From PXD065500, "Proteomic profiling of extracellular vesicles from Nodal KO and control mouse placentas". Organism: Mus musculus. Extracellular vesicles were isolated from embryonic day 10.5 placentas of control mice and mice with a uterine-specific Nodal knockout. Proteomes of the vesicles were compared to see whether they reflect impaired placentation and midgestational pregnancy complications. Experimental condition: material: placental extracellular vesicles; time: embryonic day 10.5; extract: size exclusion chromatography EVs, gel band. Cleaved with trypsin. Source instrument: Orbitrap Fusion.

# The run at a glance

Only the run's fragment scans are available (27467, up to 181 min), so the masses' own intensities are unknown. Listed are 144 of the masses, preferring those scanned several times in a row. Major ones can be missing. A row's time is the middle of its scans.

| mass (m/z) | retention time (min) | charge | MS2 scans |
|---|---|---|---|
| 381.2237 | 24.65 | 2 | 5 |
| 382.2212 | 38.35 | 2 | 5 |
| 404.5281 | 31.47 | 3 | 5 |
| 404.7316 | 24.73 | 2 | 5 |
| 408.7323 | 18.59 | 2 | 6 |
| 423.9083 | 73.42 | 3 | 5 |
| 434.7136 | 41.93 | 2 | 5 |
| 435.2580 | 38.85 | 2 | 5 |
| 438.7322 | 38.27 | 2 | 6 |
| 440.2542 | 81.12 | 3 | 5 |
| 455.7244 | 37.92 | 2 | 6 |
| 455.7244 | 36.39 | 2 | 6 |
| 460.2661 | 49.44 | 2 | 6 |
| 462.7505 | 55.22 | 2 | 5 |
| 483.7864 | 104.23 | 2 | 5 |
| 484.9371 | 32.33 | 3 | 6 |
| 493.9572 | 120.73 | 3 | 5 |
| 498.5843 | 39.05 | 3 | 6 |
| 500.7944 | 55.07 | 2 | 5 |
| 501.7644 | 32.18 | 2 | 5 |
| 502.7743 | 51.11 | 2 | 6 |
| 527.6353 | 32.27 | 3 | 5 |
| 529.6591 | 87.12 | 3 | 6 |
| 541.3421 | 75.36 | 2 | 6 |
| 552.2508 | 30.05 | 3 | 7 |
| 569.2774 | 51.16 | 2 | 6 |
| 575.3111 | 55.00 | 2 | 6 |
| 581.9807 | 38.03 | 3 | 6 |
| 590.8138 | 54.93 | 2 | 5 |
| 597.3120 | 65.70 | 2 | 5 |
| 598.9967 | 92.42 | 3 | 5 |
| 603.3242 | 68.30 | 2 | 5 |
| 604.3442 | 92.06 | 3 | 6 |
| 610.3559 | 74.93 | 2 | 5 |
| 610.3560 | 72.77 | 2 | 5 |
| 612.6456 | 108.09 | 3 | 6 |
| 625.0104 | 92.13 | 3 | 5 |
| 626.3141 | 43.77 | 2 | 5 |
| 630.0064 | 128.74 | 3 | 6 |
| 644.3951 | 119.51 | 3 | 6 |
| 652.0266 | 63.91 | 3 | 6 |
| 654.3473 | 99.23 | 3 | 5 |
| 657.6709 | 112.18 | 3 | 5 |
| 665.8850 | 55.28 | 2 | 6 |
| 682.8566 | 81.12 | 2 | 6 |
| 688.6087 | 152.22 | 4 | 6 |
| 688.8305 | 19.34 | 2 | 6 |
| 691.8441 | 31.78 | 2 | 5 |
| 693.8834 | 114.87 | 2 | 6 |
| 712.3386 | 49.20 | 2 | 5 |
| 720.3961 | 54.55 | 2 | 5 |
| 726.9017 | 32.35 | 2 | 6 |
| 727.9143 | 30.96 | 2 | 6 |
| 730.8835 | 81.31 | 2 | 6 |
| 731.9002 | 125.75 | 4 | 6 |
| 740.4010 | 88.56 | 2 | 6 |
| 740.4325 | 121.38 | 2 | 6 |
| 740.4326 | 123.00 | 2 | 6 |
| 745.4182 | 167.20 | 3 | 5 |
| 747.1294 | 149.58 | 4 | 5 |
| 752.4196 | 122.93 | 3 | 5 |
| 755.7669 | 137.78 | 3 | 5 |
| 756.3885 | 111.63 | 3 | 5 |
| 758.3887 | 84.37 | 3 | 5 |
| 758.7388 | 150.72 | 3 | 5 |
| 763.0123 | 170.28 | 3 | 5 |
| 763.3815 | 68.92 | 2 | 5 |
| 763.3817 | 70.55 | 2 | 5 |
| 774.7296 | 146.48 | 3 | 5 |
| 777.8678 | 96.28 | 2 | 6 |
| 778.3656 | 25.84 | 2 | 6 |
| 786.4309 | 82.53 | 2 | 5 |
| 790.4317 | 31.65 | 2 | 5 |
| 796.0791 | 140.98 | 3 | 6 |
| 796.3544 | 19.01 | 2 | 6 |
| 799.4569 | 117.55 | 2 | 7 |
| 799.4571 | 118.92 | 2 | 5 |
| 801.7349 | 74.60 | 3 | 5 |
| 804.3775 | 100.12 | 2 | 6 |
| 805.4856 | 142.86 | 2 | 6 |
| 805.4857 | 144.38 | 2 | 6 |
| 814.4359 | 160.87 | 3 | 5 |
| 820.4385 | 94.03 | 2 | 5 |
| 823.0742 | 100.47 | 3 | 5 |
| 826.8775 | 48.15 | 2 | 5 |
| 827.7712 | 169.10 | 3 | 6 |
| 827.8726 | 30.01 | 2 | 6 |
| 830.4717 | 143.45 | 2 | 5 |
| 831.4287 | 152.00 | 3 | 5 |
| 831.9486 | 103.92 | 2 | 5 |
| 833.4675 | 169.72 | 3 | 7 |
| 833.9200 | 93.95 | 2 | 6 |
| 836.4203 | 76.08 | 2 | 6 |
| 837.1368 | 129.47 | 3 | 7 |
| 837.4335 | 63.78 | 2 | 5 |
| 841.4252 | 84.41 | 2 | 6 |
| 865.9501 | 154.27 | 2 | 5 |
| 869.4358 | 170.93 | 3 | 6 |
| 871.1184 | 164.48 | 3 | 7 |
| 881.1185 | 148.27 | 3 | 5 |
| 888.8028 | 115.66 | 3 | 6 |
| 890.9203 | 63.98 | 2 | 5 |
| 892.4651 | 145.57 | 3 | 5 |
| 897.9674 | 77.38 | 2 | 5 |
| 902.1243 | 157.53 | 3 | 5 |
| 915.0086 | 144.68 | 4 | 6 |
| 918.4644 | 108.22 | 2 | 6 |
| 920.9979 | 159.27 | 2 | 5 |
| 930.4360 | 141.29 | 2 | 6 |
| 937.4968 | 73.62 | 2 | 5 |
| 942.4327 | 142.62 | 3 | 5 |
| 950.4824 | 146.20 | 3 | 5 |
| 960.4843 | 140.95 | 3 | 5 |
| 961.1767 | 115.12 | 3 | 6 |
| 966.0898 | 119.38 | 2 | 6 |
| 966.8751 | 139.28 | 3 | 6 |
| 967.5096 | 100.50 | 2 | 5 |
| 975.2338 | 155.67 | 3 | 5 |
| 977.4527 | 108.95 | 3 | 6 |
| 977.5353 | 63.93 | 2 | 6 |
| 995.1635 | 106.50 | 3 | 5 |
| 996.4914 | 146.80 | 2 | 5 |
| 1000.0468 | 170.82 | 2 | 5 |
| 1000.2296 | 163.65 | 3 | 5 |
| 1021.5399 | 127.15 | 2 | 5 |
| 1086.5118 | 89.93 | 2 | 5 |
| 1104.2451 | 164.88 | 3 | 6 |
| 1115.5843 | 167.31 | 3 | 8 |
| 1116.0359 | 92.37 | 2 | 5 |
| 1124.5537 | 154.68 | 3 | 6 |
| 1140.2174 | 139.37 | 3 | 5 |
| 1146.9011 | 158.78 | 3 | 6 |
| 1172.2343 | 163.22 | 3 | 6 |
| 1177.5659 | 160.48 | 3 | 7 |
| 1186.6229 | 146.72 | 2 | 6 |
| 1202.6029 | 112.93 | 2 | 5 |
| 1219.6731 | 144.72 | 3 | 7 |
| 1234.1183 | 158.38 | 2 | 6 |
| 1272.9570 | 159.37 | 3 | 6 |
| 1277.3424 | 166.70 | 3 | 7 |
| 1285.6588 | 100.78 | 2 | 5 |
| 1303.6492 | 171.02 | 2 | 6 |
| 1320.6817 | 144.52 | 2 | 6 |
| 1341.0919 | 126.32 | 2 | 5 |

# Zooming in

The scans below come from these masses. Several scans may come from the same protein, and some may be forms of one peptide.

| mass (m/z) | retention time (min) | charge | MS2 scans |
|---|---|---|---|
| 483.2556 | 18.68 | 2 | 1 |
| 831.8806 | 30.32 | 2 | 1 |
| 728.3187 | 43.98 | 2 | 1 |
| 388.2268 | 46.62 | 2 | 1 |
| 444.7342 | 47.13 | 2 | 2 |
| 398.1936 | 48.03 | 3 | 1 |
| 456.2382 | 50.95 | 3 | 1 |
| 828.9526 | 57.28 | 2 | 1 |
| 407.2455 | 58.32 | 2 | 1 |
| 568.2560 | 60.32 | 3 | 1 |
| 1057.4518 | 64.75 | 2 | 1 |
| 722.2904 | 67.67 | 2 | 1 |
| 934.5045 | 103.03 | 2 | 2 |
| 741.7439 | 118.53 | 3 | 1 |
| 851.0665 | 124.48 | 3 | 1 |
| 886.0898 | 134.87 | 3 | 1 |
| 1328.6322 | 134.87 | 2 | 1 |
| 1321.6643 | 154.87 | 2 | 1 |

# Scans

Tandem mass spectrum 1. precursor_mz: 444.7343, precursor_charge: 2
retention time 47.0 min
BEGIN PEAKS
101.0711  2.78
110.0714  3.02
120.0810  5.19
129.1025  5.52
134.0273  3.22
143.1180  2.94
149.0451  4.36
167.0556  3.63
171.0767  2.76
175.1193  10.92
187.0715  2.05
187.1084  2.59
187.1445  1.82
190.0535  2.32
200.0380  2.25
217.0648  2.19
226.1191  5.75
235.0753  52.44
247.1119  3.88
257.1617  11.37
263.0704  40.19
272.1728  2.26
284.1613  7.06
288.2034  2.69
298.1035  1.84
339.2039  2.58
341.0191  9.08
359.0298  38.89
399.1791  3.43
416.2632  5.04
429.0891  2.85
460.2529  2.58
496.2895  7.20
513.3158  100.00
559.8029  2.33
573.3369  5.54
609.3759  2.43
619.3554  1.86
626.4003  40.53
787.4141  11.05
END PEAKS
Assignment: TC[+58.0055]LPQIR - 0.90
Protein: Copine-3 (Cpne3, Q8BT60)
Assigned peaks: {"175.1193": "y1", "288.2034": "y2", "416.2632": "y3", "513.3158": "y4", "257.1617": "y4++", "626.4003": "y5", "787.4141": "y6", "263.0704": "b2", "496.2895": "y4-NH3", "609.3759": "y5-NH3", "235.0753": "a2", "226.1191": "PQ internal", "339.2039": "LPQ internal", "101.0711": "Q immonium"}

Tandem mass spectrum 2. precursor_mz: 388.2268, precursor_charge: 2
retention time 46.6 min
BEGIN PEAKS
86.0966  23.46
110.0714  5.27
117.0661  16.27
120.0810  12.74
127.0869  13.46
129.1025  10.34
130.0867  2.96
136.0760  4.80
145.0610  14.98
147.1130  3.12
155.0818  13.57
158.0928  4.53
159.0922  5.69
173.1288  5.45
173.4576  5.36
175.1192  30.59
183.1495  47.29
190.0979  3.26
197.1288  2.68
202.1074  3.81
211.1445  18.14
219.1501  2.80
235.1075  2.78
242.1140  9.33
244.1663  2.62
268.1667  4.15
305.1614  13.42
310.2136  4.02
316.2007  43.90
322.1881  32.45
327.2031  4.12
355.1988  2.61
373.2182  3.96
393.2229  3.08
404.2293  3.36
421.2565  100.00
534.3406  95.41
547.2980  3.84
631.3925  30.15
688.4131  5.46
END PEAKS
Assignment: SGPLVFR - 0.99
Protein: Transmembrane protein 87B (Tmem87b, Q8BKU8)
Assigned peaks: {"175.1192": "y1", "322.1881": "y2", "421.2565": "y3", "534.3406": "y4", "631.3925": "y5", "316.2007": "y5++", "688.4131": "y6", "145.0610": "b2", "242.1140": "b3", "355.1988": "b4", "158.0928": "y1-NH3", "305.1614": "y2-NH3", "404.2293": "y3-NH3", "117.0661": "a2", "327.2031": "a4", "127.0869": "GP-CO internal", "155.0818": "GP internal", "183.1495": "PL-CO internal", "211.1445": "PL internal", "268.1667": "GPL internal", "310.2136": "PLV internal", "86.0966": "L/I immonium", "120.0810": "F immonium"}

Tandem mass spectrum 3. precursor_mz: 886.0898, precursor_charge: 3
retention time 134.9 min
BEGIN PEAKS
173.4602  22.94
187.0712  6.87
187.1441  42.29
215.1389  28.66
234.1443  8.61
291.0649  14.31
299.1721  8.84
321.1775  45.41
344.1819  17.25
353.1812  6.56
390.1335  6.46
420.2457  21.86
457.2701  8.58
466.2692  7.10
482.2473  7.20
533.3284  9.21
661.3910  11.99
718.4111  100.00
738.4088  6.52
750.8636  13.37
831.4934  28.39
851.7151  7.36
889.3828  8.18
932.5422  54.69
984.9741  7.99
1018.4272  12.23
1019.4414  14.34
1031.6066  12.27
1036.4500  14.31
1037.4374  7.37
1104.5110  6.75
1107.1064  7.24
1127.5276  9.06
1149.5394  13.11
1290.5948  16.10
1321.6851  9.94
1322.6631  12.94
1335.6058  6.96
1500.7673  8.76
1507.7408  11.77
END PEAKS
Assignment: TIELSDDDFLGEC[+58.0055]EVTLGQIVSSK - 0.90
Protein: Copine-3 (Cpne3, Q8BT60)
Assigned peaks: {"234.1443": "y2", "321.1775": "y3", "420.2457": "y4", "533.3284": "y5", "661.3910": "y6", "718.4111": "y7", "831.4934": "y8", "932.5422": "y9", "1031.6066": "y10", "1321.6851": "y12", "1507.7408": "y14", "215.1389": "b2", "344.1819": "b3", "457.2701": "b4", "889.3828": "b8", "1036.4500": "b9", "1149.5394": "b10", "1335.6058": "b12", "1018.4272": "b9-H2O", "187.1441": "a2", "187.0712": "GE internal", "291.0649": "EC[+58.0055] internal", "299.1721": "LGQ internal", "390.1335": "C[+58.0055]EV internal", "1019.4414": "b9-H2O M+1", "1037.4374": "b9 M+1"}

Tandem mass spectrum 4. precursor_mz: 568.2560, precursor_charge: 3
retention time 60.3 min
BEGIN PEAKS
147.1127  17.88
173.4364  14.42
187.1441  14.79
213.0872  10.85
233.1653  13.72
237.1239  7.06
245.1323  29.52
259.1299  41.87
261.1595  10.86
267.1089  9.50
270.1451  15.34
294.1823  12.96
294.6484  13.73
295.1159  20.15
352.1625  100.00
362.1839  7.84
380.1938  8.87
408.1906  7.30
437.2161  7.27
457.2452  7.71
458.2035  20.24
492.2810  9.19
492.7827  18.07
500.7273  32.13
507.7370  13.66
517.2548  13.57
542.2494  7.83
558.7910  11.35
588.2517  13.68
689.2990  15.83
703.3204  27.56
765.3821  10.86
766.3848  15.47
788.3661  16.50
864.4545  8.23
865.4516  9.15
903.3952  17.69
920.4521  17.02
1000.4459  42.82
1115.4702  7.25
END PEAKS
Assignment: HELHADPDVC[+58.0055]AYFK - 0.90
Protein: Transmembrane protein 87B (Tmem87b, Q8BKU8)
Assigned peaks: {"147.1127": "y1", "294.1823": "y2", "457.2452": "y3", "689.2990": "y5", "788.3661": "y6", "903.3952": "y7", "1000.4459": "y8", "500.7273": "y8++", "1115.4702": "y9", "267.1089": "b2", "380.1938": "b3", "517.2548": "b4", "259.1299": "b4++", "294.6484": "b5++", "703.3204": "b6", "352.1625": "b6++", "458.2035": "b8++", "507.7370": "b9++", "362.1839": "b3-H2O", "213.0872": "DP internal", "437.2161": "LHAD internal"}

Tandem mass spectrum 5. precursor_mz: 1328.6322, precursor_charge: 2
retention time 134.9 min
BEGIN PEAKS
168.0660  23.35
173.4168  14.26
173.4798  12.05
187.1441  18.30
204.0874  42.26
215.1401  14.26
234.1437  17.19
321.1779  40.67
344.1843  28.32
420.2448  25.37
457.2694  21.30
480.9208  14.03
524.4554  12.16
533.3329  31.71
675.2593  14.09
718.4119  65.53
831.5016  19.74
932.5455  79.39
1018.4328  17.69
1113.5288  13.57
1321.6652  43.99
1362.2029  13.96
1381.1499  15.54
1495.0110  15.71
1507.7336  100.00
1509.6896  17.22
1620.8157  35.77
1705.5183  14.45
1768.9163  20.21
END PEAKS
The same neutral mass as scan 3, in a different charge state and at about the same time. Shared peaks include that scan's y3, y4, y5, y7, y8, y9, y12 and y14.
Assignment: TIELSDDDFLGEC[+58.0055]EVTLGQIVSSK - 0.90
Protein: Copine-3 (Cpne3, Q8BT60)
Assigned peaks: {"234.1437": "y2", "321.1779": "y3", "420.2448": "y4", "533.3329": "y5", "718.4119": "y7", "831.5016": "y8", "932.5455": "y9", "1321.6652": "y12", "1507.7336": "y14", "1620.8157": "y15", "215.1401": "b2", "344.1843": "b3", "457.2694": "b4", "1018.4328": "b9-H2O", "187.1441": "a2"}

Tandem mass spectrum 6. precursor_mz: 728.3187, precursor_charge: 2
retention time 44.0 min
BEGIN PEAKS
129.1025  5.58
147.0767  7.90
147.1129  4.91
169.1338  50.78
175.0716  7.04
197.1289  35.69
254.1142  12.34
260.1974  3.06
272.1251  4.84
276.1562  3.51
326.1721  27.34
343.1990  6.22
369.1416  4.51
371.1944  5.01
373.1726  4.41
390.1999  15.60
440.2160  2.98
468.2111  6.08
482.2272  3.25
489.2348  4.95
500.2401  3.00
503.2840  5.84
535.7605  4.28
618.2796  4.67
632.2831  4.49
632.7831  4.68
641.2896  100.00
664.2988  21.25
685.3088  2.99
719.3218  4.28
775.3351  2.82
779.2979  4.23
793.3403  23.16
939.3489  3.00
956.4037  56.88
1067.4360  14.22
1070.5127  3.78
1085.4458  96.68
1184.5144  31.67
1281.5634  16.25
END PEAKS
Assignment: SSPVEYEC[+58.0055]INEK - 0.90
Protein: Copine-3 (Cpne3, Q8BT60)
Assigned peaks: {"147.1129": "y1", "276.1562": "y2", "390.1999": "y3", "503.2840": "y4", "664.2988": "y5", "793.3403": "y6", "956.4037": "y7", "1085.4458": "y8", "1184.5144": "y9", "1281.5634": "y10", "641.2896": "y10++", "175.0716": "b2", "272.1251": "b3", "371.1944": "b4", "500.2401": "b5", "129.1025": "y1-H2O", "373.1726": "y3-NH3", "775.3351": "y6-H2O", "1067.4360": "y8-H2O", "632.2831": "y10-H2O++", "632.7831": "y10-NH3++", "254.1142": "b3-H2O", "482.2272": "b5-H2O", "147.0767": "a2", "343.1990": "a4", "719.3218": "p-H2O++", "169.1338": "PV-CO internal", "197.1289": "PV internal", "326.1721": "PVE internal", "489.2348": "PVEY internal", "618.2796": "PVEYE internal", "779.2979": "PVEYEC[+58.0055] internal"}

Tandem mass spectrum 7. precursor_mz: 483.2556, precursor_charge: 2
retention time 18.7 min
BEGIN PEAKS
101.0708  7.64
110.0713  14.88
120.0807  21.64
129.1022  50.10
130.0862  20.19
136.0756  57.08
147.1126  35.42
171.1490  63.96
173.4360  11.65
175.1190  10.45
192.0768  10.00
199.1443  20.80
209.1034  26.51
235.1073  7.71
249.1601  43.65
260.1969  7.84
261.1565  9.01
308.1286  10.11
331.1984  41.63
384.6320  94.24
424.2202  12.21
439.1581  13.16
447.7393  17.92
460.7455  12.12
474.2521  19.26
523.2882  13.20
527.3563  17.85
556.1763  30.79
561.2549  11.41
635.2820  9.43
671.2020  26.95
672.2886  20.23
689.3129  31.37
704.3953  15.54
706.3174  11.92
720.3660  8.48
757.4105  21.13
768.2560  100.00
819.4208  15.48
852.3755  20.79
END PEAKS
Assignment: AHDDPVALK - 0.99
Protein: Bifunctional heparan sulfate N-deacetylase/N-sulfotransferase 1 (Ndst1, Q3UHN9)
Assigned peaks: {"147.1126": "y1", "260.1969": "y2", "527.3563": "y5", "757.4105": "y7", "447.7393": "y8++", "209.1034": "b2", "439.1581": "b4", "635.2820": "b6", "706.3174": "b7", "129.1022": "y1-H2O", "130.0862": "y1-NH3", "474.2521": "p-H2O++", "110.0713": "H immonium"}

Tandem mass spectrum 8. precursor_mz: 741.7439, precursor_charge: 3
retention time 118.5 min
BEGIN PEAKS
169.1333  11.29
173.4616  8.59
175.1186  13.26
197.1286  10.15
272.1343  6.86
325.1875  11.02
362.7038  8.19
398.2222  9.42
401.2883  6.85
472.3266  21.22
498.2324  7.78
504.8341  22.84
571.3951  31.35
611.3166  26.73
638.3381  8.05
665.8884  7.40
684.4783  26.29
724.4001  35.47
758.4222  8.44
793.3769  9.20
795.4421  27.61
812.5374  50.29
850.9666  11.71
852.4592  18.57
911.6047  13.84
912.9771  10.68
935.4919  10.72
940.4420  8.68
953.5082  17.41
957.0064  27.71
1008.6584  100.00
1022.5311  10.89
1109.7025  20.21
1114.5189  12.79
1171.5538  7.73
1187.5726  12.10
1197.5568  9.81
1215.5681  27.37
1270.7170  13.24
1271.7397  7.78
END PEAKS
Assignment: RDPELLAGTC[+58.0055]TPVQLVALIR - 0.90
Protein: Multiple inositol polyphosphate phosphatase 1 (Minpp1, Q9Z2L6)
Assigned peaks: {"175.1186": "y1", "401.2883": "y3", "472.3266": "y4", "571.3951": "y5", "684.4783": "y6", "812.5374": "y7", "911.6047": "y8", "1008.6584": "y9", "504.8341": "y9++", "1109.7025": "y10", "1270.7170": "y11", "272.1343": "b2", "498.2324": "b4", "611.3166": "b5", "724.4001": "b6", "362.7038": "b6++", "795.4421": "b7", "398.2222": "b7++", "852.4592": "b8", "953.5082": "b9", "1114.5189": "b10", "1215.5681": "b11", "935.4919": "b9-H2O", "1197.5568": "b11-H2O", "1187.5726": "a11", "169.1333": "PV-CO internal", "197.1286": "PV internal", "325.1875": "PVQ internal", "1271.7397": "y11 M+1"}

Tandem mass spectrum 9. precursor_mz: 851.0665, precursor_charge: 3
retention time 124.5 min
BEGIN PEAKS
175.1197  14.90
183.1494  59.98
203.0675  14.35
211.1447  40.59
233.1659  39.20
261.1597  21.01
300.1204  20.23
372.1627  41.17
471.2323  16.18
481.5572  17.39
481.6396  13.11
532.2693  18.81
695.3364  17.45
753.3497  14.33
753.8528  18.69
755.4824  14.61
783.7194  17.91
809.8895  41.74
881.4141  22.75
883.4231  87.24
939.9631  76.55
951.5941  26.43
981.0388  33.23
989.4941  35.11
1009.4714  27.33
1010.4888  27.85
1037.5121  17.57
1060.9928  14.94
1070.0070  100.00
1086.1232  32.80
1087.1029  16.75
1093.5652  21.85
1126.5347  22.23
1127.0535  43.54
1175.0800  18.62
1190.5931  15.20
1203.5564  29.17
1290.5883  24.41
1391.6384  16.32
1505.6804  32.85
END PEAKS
Assignment: SDPLC[+58.0055]VLFLNTSGHQWYEVER - 0.90
Protein: Copine-3 (Cpne3, Q8BT60)
Assigned peaks: {"175.1197": "y1", "532.2693": "y4", "695.3364": "y5", "881.4141": "y6", "1009.4714": "y7", "1203.5564": "y9", "1290.5883": "y10", "1391.6384": "y11", "1505.6804": "y12", "753.3497": "y12++", "809.8895": "y13++", "883.4231": "y14++", "939.9631": "y15++", "989.4941": "y16++", "1070.0070": "y17++", "1126.5347": "y18++", "1175.0800": "y19++", "783.7194": "y19+++", "203.0675": "b2", "300.1204": "b3", "1060.9928": "y17-H2O++", "183.1494": "PL-CO internal", "211.1447": "PL internal", "233.1659": "LF-CO internal", "261.1597": "LF internal", "372.1627": "PLC[+58.0055] internal", "471.2323": "PLC[+58.0055]V internal", "753.8528": "y12++ M+1", "1010.4888": "y7 M+1", "1127.0535": "y18++ M+1"}

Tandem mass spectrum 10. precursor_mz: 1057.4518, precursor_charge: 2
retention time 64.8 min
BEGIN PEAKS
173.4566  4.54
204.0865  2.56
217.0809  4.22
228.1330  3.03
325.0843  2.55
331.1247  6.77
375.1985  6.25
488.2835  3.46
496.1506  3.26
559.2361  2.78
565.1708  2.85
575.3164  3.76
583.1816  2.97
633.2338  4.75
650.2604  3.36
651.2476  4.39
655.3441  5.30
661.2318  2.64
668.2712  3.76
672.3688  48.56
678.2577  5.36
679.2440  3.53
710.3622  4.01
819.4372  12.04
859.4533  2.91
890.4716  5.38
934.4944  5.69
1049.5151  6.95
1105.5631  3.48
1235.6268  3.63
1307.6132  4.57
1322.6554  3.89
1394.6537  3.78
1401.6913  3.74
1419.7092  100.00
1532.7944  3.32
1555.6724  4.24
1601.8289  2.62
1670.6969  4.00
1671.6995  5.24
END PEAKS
Assignment: SENLDC[+58.0055]SSDSQAFPSLNNK - 0.90
Protein: Transmembrane protein 87B (Tmem87b, Q8BKU8)
Assigned peaks: {"375.1985": "y3", "488.2835": "y4", "575.3164": "y5", "672.3688": "y6", "819.4372": "y7", "890.4716": "y8", "1105.5631": "y10", "1307.6132": "y12", "1394.6537": "y13", "1555.6724": "y14", "1670.6969": "y15", "217.0809": "b2", "331.1247": "b3", "559.2361": "b5", "655.3441": "y6-NH3", "1671.6995": "y15 M+1"}

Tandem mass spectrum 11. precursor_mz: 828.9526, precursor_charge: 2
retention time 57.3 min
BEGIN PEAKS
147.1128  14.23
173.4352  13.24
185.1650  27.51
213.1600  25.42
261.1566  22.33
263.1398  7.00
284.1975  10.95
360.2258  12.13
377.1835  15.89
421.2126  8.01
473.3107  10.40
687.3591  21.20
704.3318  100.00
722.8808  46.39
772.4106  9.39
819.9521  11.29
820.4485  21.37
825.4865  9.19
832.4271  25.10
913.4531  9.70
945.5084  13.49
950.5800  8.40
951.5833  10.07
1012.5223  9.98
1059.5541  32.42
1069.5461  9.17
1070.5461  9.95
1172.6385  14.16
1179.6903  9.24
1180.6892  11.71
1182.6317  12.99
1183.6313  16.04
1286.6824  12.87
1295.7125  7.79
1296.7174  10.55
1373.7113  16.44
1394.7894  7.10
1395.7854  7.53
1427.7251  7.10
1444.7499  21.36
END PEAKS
Assignment: LVASNLNLKPGEC[+58.0055]LK - 0.90
Protein: Galectin-1 (Lgals1, P16045)
Assigned peaks: {"147.1128": "y1", "421.2126": "y3", "704.3318": "y6", "832.4271": "y7", "945.5084": "y8", "1059.5541": "y9", "1172.6385": "y10", "1286.6824": "y11", "1373.7113": "y12", "687.3591": "y12++", "1444.7499": "y13", "722.8808": "y13++", "772.4106": "y14++", "213.1600": "b2", "284.1975": "b3", "825.4865": "b8", "1427.7251": "y13-NH3", "185.1650": "a2", "819.9521": "p-H2O++", "820.4485": "p-NH3++"}

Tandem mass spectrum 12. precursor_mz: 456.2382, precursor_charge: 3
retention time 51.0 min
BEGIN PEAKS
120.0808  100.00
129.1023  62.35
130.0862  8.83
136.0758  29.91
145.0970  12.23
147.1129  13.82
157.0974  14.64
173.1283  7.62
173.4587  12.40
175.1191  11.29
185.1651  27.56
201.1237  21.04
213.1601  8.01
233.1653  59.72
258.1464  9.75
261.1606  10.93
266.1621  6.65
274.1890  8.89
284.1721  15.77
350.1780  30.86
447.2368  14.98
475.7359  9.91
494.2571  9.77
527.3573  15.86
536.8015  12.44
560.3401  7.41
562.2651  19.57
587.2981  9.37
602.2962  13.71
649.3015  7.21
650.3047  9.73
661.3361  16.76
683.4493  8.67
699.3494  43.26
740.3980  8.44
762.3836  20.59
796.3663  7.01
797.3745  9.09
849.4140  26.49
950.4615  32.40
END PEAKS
Assignment: FLGVTSTVDYHK - 0.99
Protein: Bifunctional heparan sulfate N-deacetylase/N-sulfotransferase 1 (Ndst1, Q3UHN9)
Assigned peaks: {"147.1129": "y1", "284.1721": "y2", "447.2368": "y3", "562.2651": "y4", "661.3361": "y5", "762.3836": "y6", "849.4140": "y7", "950.4615": "y8", "475.7359": "y8++", "261.1606": "b2", "129.1023": "y1-H2O", "130.0862": "y1-NH3", "266.1621": "y2-H2O", "233.1653": "a2", "157.0974": "GV internal", "173.1283": "VT-CO internal", "201.1237": "VT internal", "258.1464": "GVT internal", "120.0808": "F immonium", "136.0758": "Y immonium"}

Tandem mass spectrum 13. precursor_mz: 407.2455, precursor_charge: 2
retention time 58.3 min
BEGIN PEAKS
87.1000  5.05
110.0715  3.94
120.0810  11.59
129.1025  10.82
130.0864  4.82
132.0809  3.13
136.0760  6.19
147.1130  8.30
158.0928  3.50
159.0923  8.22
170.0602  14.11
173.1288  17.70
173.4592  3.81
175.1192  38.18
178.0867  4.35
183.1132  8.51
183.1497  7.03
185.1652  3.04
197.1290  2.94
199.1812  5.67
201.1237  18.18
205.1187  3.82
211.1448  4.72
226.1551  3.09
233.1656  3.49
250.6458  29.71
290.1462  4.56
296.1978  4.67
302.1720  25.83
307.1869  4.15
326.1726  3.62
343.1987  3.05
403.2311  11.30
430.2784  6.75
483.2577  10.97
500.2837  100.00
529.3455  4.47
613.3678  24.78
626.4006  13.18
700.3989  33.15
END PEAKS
Assignment: LSLPLDR - 0.99
Protein: Bifunctional heparan sulfate N-deacetylase/N-sulfotransferase 1 (Ndst1, Q3UHN9)
Assigned peaks: {"175.1192": "y1", "290.1462": "y2", "403.2311": "y3", "500.2837": "y4", "250.6458": "y4++", "613.3678": "y5", "307.1869": "y5++", "700.3989": "y6", "201.1237": "b2", "158.0928": "y1-NH3", "483.2577": "y4-NH3", "183.1132": "b2-H2O", "296.1978": "b3-H2O", "173.1288": "a2", "183.1497": "LP-CO internal", "211.1448": "LP internal", "326.1726": "PLD internal"}

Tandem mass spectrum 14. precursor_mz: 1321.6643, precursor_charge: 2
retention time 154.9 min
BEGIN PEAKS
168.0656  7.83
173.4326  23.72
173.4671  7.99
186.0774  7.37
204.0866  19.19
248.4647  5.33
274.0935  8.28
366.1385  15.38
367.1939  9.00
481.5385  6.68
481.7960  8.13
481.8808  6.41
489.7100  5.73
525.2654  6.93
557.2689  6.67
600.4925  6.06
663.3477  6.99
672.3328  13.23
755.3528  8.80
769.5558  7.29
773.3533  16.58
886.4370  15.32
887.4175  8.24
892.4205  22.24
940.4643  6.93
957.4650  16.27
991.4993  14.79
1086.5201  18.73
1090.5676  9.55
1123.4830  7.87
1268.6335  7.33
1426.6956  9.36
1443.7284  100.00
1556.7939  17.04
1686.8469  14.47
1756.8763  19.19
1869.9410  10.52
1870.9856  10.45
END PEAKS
Assignment: EALAQC[+58.0055]VLAEIPQQVVGYFNTYK - 0.90
Protein: Copine-3 (Cpne3, Q8BT60)
Assigned peaks: {"525.2654": "y4", "672.3328": "y5", "892.4205": "y7", "991.4993": "y8", "1090.5676": "y9", "1443.7284": "y12", "1556.7939": "y13", "1756.8763": "y15", "1869.9410": "y16", "773.3533": "b7", "886.4370": "b8", "957.4650": "b9", "1086.5201": "b10", "1426.6956": "y12-NH3", "367.1939": "b4-H2O", "755.3528": "b7-H2O", "940.4643": "b9-NH3"}

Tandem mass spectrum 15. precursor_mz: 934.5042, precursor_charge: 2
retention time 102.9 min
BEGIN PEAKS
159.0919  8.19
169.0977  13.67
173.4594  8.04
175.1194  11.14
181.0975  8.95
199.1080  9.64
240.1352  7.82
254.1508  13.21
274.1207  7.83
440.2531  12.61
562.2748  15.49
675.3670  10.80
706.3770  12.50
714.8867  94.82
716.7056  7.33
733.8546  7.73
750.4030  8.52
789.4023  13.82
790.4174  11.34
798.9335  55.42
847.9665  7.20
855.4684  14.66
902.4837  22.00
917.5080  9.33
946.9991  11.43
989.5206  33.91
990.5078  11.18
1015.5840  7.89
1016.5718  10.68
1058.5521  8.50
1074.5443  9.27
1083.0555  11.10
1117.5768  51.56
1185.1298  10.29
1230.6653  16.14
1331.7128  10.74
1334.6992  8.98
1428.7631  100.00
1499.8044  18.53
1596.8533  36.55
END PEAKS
Assignment: ASLPAPTIQSLNLSWNR - 0.99
Protein: Tsukushi (Tsku, Q8CBR6)
Assigned peaks: {"175.1194": "y1", "562.2748": "y4", "675.3670": "y5", "789.4023": "y6", "902.4837": "y7", "989.5206": "y8", "1117.5768": "y9", "1230.6653": "y10", "1331.7128": "y11", "1428.7631": "y12", "714.8867": "y12++", "1499.8044": "y13", "750.4030": "y13++", "1596.8533": "y14", "798.9335": "y14++", "855.4684": "y15++", "440.2531": "b5", "706.3770": "y12-NH3++", "790.4174": "y14-NH3++", "254.1508": "b3-H2O", "169.0977": "PA internal", "181.0975": "PT-H2O internal", "199.1080": "PT internal", "274.1207": "SW internal", "159.0919": "W immonium", "990.5078": "y8 M+1"}

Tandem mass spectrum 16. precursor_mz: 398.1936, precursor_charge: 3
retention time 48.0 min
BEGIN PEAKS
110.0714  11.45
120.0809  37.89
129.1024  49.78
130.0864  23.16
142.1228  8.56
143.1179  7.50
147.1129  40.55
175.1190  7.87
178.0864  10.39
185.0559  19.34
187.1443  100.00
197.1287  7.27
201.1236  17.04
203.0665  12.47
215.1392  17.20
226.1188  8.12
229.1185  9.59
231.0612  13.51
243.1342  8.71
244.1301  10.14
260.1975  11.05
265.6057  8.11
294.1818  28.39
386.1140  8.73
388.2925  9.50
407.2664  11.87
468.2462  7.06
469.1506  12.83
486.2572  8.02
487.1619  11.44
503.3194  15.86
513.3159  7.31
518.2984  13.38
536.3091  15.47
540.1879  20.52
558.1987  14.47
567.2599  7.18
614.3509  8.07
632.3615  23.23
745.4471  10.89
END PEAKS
Assignment: SC[+58.0055]HTAVELFK - 0.90
Protein: Protein sel-1 homolog 1 (Sel1l, Q9Z2G6)
Assigned peaks: {"147.1129": "y1", "294.1818": "y2", "407.2664": "y3", "536.3091": "y4", "386.1140": "b3", "487.1619": "b4", "558.1987": "b5", "129.1024": "y1-H2O", "130.0864": "y1-NH3", "518.2984": "y4-H2O", "469.1506": "b4-H2O", "540.1879": "b5-H2O", "110.0714": "H immonium", "120.0809": "F immonium"}

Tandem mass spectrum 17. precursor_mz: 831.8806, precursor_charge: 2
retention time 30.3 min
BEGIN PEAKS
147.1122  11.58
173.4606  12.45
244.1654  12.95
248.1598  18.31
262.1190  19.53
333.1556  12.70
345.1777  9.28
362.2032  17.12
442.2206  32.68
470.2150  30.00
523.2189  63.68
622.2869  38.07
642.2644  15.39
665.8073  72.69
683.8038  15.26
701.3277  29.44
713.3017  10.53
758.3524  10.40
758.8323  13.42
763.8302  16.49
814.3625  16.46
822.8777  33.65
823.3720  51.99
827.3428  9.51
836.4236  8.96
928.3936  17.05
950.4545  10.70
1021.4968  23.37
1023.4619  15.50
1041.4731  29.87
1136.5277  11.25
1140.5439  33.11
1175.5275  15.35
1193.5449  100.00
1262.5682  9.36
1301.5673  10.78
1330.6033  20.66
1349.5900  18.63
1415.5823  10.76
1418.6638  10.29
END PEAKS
Assignment: FNAHGDANTIVC[+58.0055]NTK - 0.90
Protein: Galectin-1 (Lgals1, P16045)
Assigned peaks: {"147.1122": "y1", "248.1598": "y2", "362.2032": "y3", "523.2189": "y4", "622.2869": "y5", "836.4236": "y7", "950.4545": "y8", "1021.4968": "y9", "1136.5277": "y10", "1193.5449": "y11", "1330.6033": "y12", "665.8073": "y12++", "701.3277": "y13++", "758.3524": "y14++", "262.1190": "b2", "333.1556": "b3", "470.2150": "b4", "642.2644": "b6", "713.3017": "b7", "827.3428": "b8", "928.3936": "b9", "1041.4731": "b10", "1140.5439": "b11", "1301.5673": "b12", "1415.5823": "b13", "758.8323": "b14++", "345.1777": "y3-NH3", "1175.5275": "y11-H2O", "1023.4619": "b10-H2O", "442.2206": "a4", "822.8777": "p-H2O++", "823.3720": "p-NH3++"}

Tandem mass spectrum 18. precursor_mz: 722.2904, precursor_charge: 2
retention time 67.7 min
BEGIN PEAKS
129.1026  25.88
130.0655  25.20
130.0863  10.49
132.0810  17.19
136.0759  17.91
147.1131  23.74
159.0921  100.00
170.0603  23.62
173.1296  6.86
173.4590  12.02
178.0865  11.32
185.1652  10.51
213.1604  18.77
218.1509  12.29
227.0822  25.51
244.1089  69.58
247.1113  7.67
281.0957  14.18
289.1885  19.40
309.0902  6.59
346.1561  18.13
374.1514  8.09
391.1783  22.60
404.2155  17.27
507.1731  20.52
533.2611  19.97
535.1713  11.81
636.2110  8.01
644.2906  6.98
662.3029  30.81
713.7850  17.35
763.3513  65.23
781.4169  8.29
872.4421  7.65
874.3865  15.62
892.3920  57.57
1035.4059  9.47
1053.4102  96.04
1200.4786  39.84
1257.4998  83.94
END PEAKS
Assignment: WGFC[+58.0055]ETEEDAAK - 0.90
Protein: Protein sel-1 homolog 1 (Sel1l, Q9Z2G6)
Assigned peaks: {"147.1131": "y1", "218.1509": "y2", "289.1885": "y3", "404.2155": "y4", "533.2611": "y5", "662.3029": "y6", "763.3513": "y7", "892.3920": "y8", "1053.4102": "y9", "1200.4786": "y10", "1257.4998": "y11", "244.1089": "b2", "391.1783": "b3", "129.1026": "y1-H2O", "130.0863": "y1-NH3", "644.2906": "y6-H2O", "874.3865": "y8-H2O", "1035.4059": "y9-H2O", "713.7850": "p-NH3++", "281.0957": "FC[+58.0055]-CO internal", "309.0902": "FC[+58.0055] internal", "159.0921": "W immonium"}

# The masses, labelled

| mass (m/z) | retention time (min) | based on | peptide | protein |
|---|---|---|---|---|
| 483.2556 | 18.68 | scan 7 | AHDDPVALK | Ndst1 |
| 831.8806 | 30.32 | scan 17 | FNAHGDANTIVC[+58.0055]NTK | Lgals1 |
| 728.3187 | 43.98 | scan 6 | SSPVEYEC[+58.0055]INEK | Cpne3 |
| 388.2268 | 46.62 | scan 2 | SGPLVFR | Tmem87b |
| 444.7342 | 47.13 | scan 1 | TC[+58.0055]LPQIR | Cpne3 |
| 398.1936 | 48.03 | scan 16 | SC[+58.0055]HTAVELFK | Sel1l |
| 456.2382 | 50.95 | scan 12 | FLGVTSTVDYHK | Ndst1 |
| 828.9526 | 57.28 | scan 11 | LVASNLNLKPGEC[+58.0055]LK | Lgals1 |
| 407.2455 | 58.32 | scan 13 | LSLPLDR | Ndst1 |
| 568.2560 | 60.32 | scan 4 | HELHADPDVC[+58.0055]AYFK | Tmem87b |
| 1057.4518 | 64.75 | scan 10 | SENLDC[+58.0055]SSDSQAFPSLNNK | Tmem87b |
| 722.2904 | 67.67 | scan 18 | WGFC[+58.0055]ETEEDAAK | Sel1l |
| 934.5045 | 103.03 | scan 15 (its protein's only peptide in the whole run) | ASLPAPTIQSLNLSWNR | Tsku (rests on one peptide) |
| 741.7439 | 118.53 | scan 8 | RDPELLAGTC[+58.0055]TPVQLVALIR | Minpp1 |
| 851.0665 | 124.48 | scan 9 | SDPLC[+58.0055]VLFLNTSGHQWYEVER | Cpne3 |
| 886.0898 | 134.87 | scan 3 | TIELSDDDFLGEC[+58.0055]EVTLGQIVSSK | Cpne3 |
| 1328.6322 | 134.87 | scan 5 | TIELSDDDFLGEC[+58.0055]EVTLGQIVSSK | Cpne3 |
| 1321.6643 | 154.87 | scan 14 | EALAQC[+58.0055]VLAEIPQQVVGYFNTYK | Cpne3 |

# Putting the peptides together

- Scans 1, 3, 5, 6, 9 and 14: 5 peptides of Copine-3 (Cpne3, Q8BT60). These scans cover residues 27-47, 86-109, 242-253, 384-390 and 501-523 of its 533 residues.
- Scans 2, 4 and 10: 3 peptides of Transmembrane protein 87B (Tmem87b, Q8BKU8). These scans cover residues 57-63, 113-126 and 135-153 of its 555 residues.
- Scans 7, 12 and 13: 3 peptides of Bifunctional heparan sulfate N-deacetylase/N-sulfotransferase 1 (Ndst1, Q3UHN9). These scans cover residues 306-312, 719-727 and 795-806 of its 882 residues.
- Scans 11 and 17: 2 peptides of Galectin-1 (Lgals1, P16045). These scans cover residues 5-19 and 50-64 of its 135 residues.
- Scans 16 and 18: 2 peptides of Protein sel-1 homolog 1 (Sel1l, Q9Z2G6). These scans cover residues 161-172 and 534-543 of its 790 residues.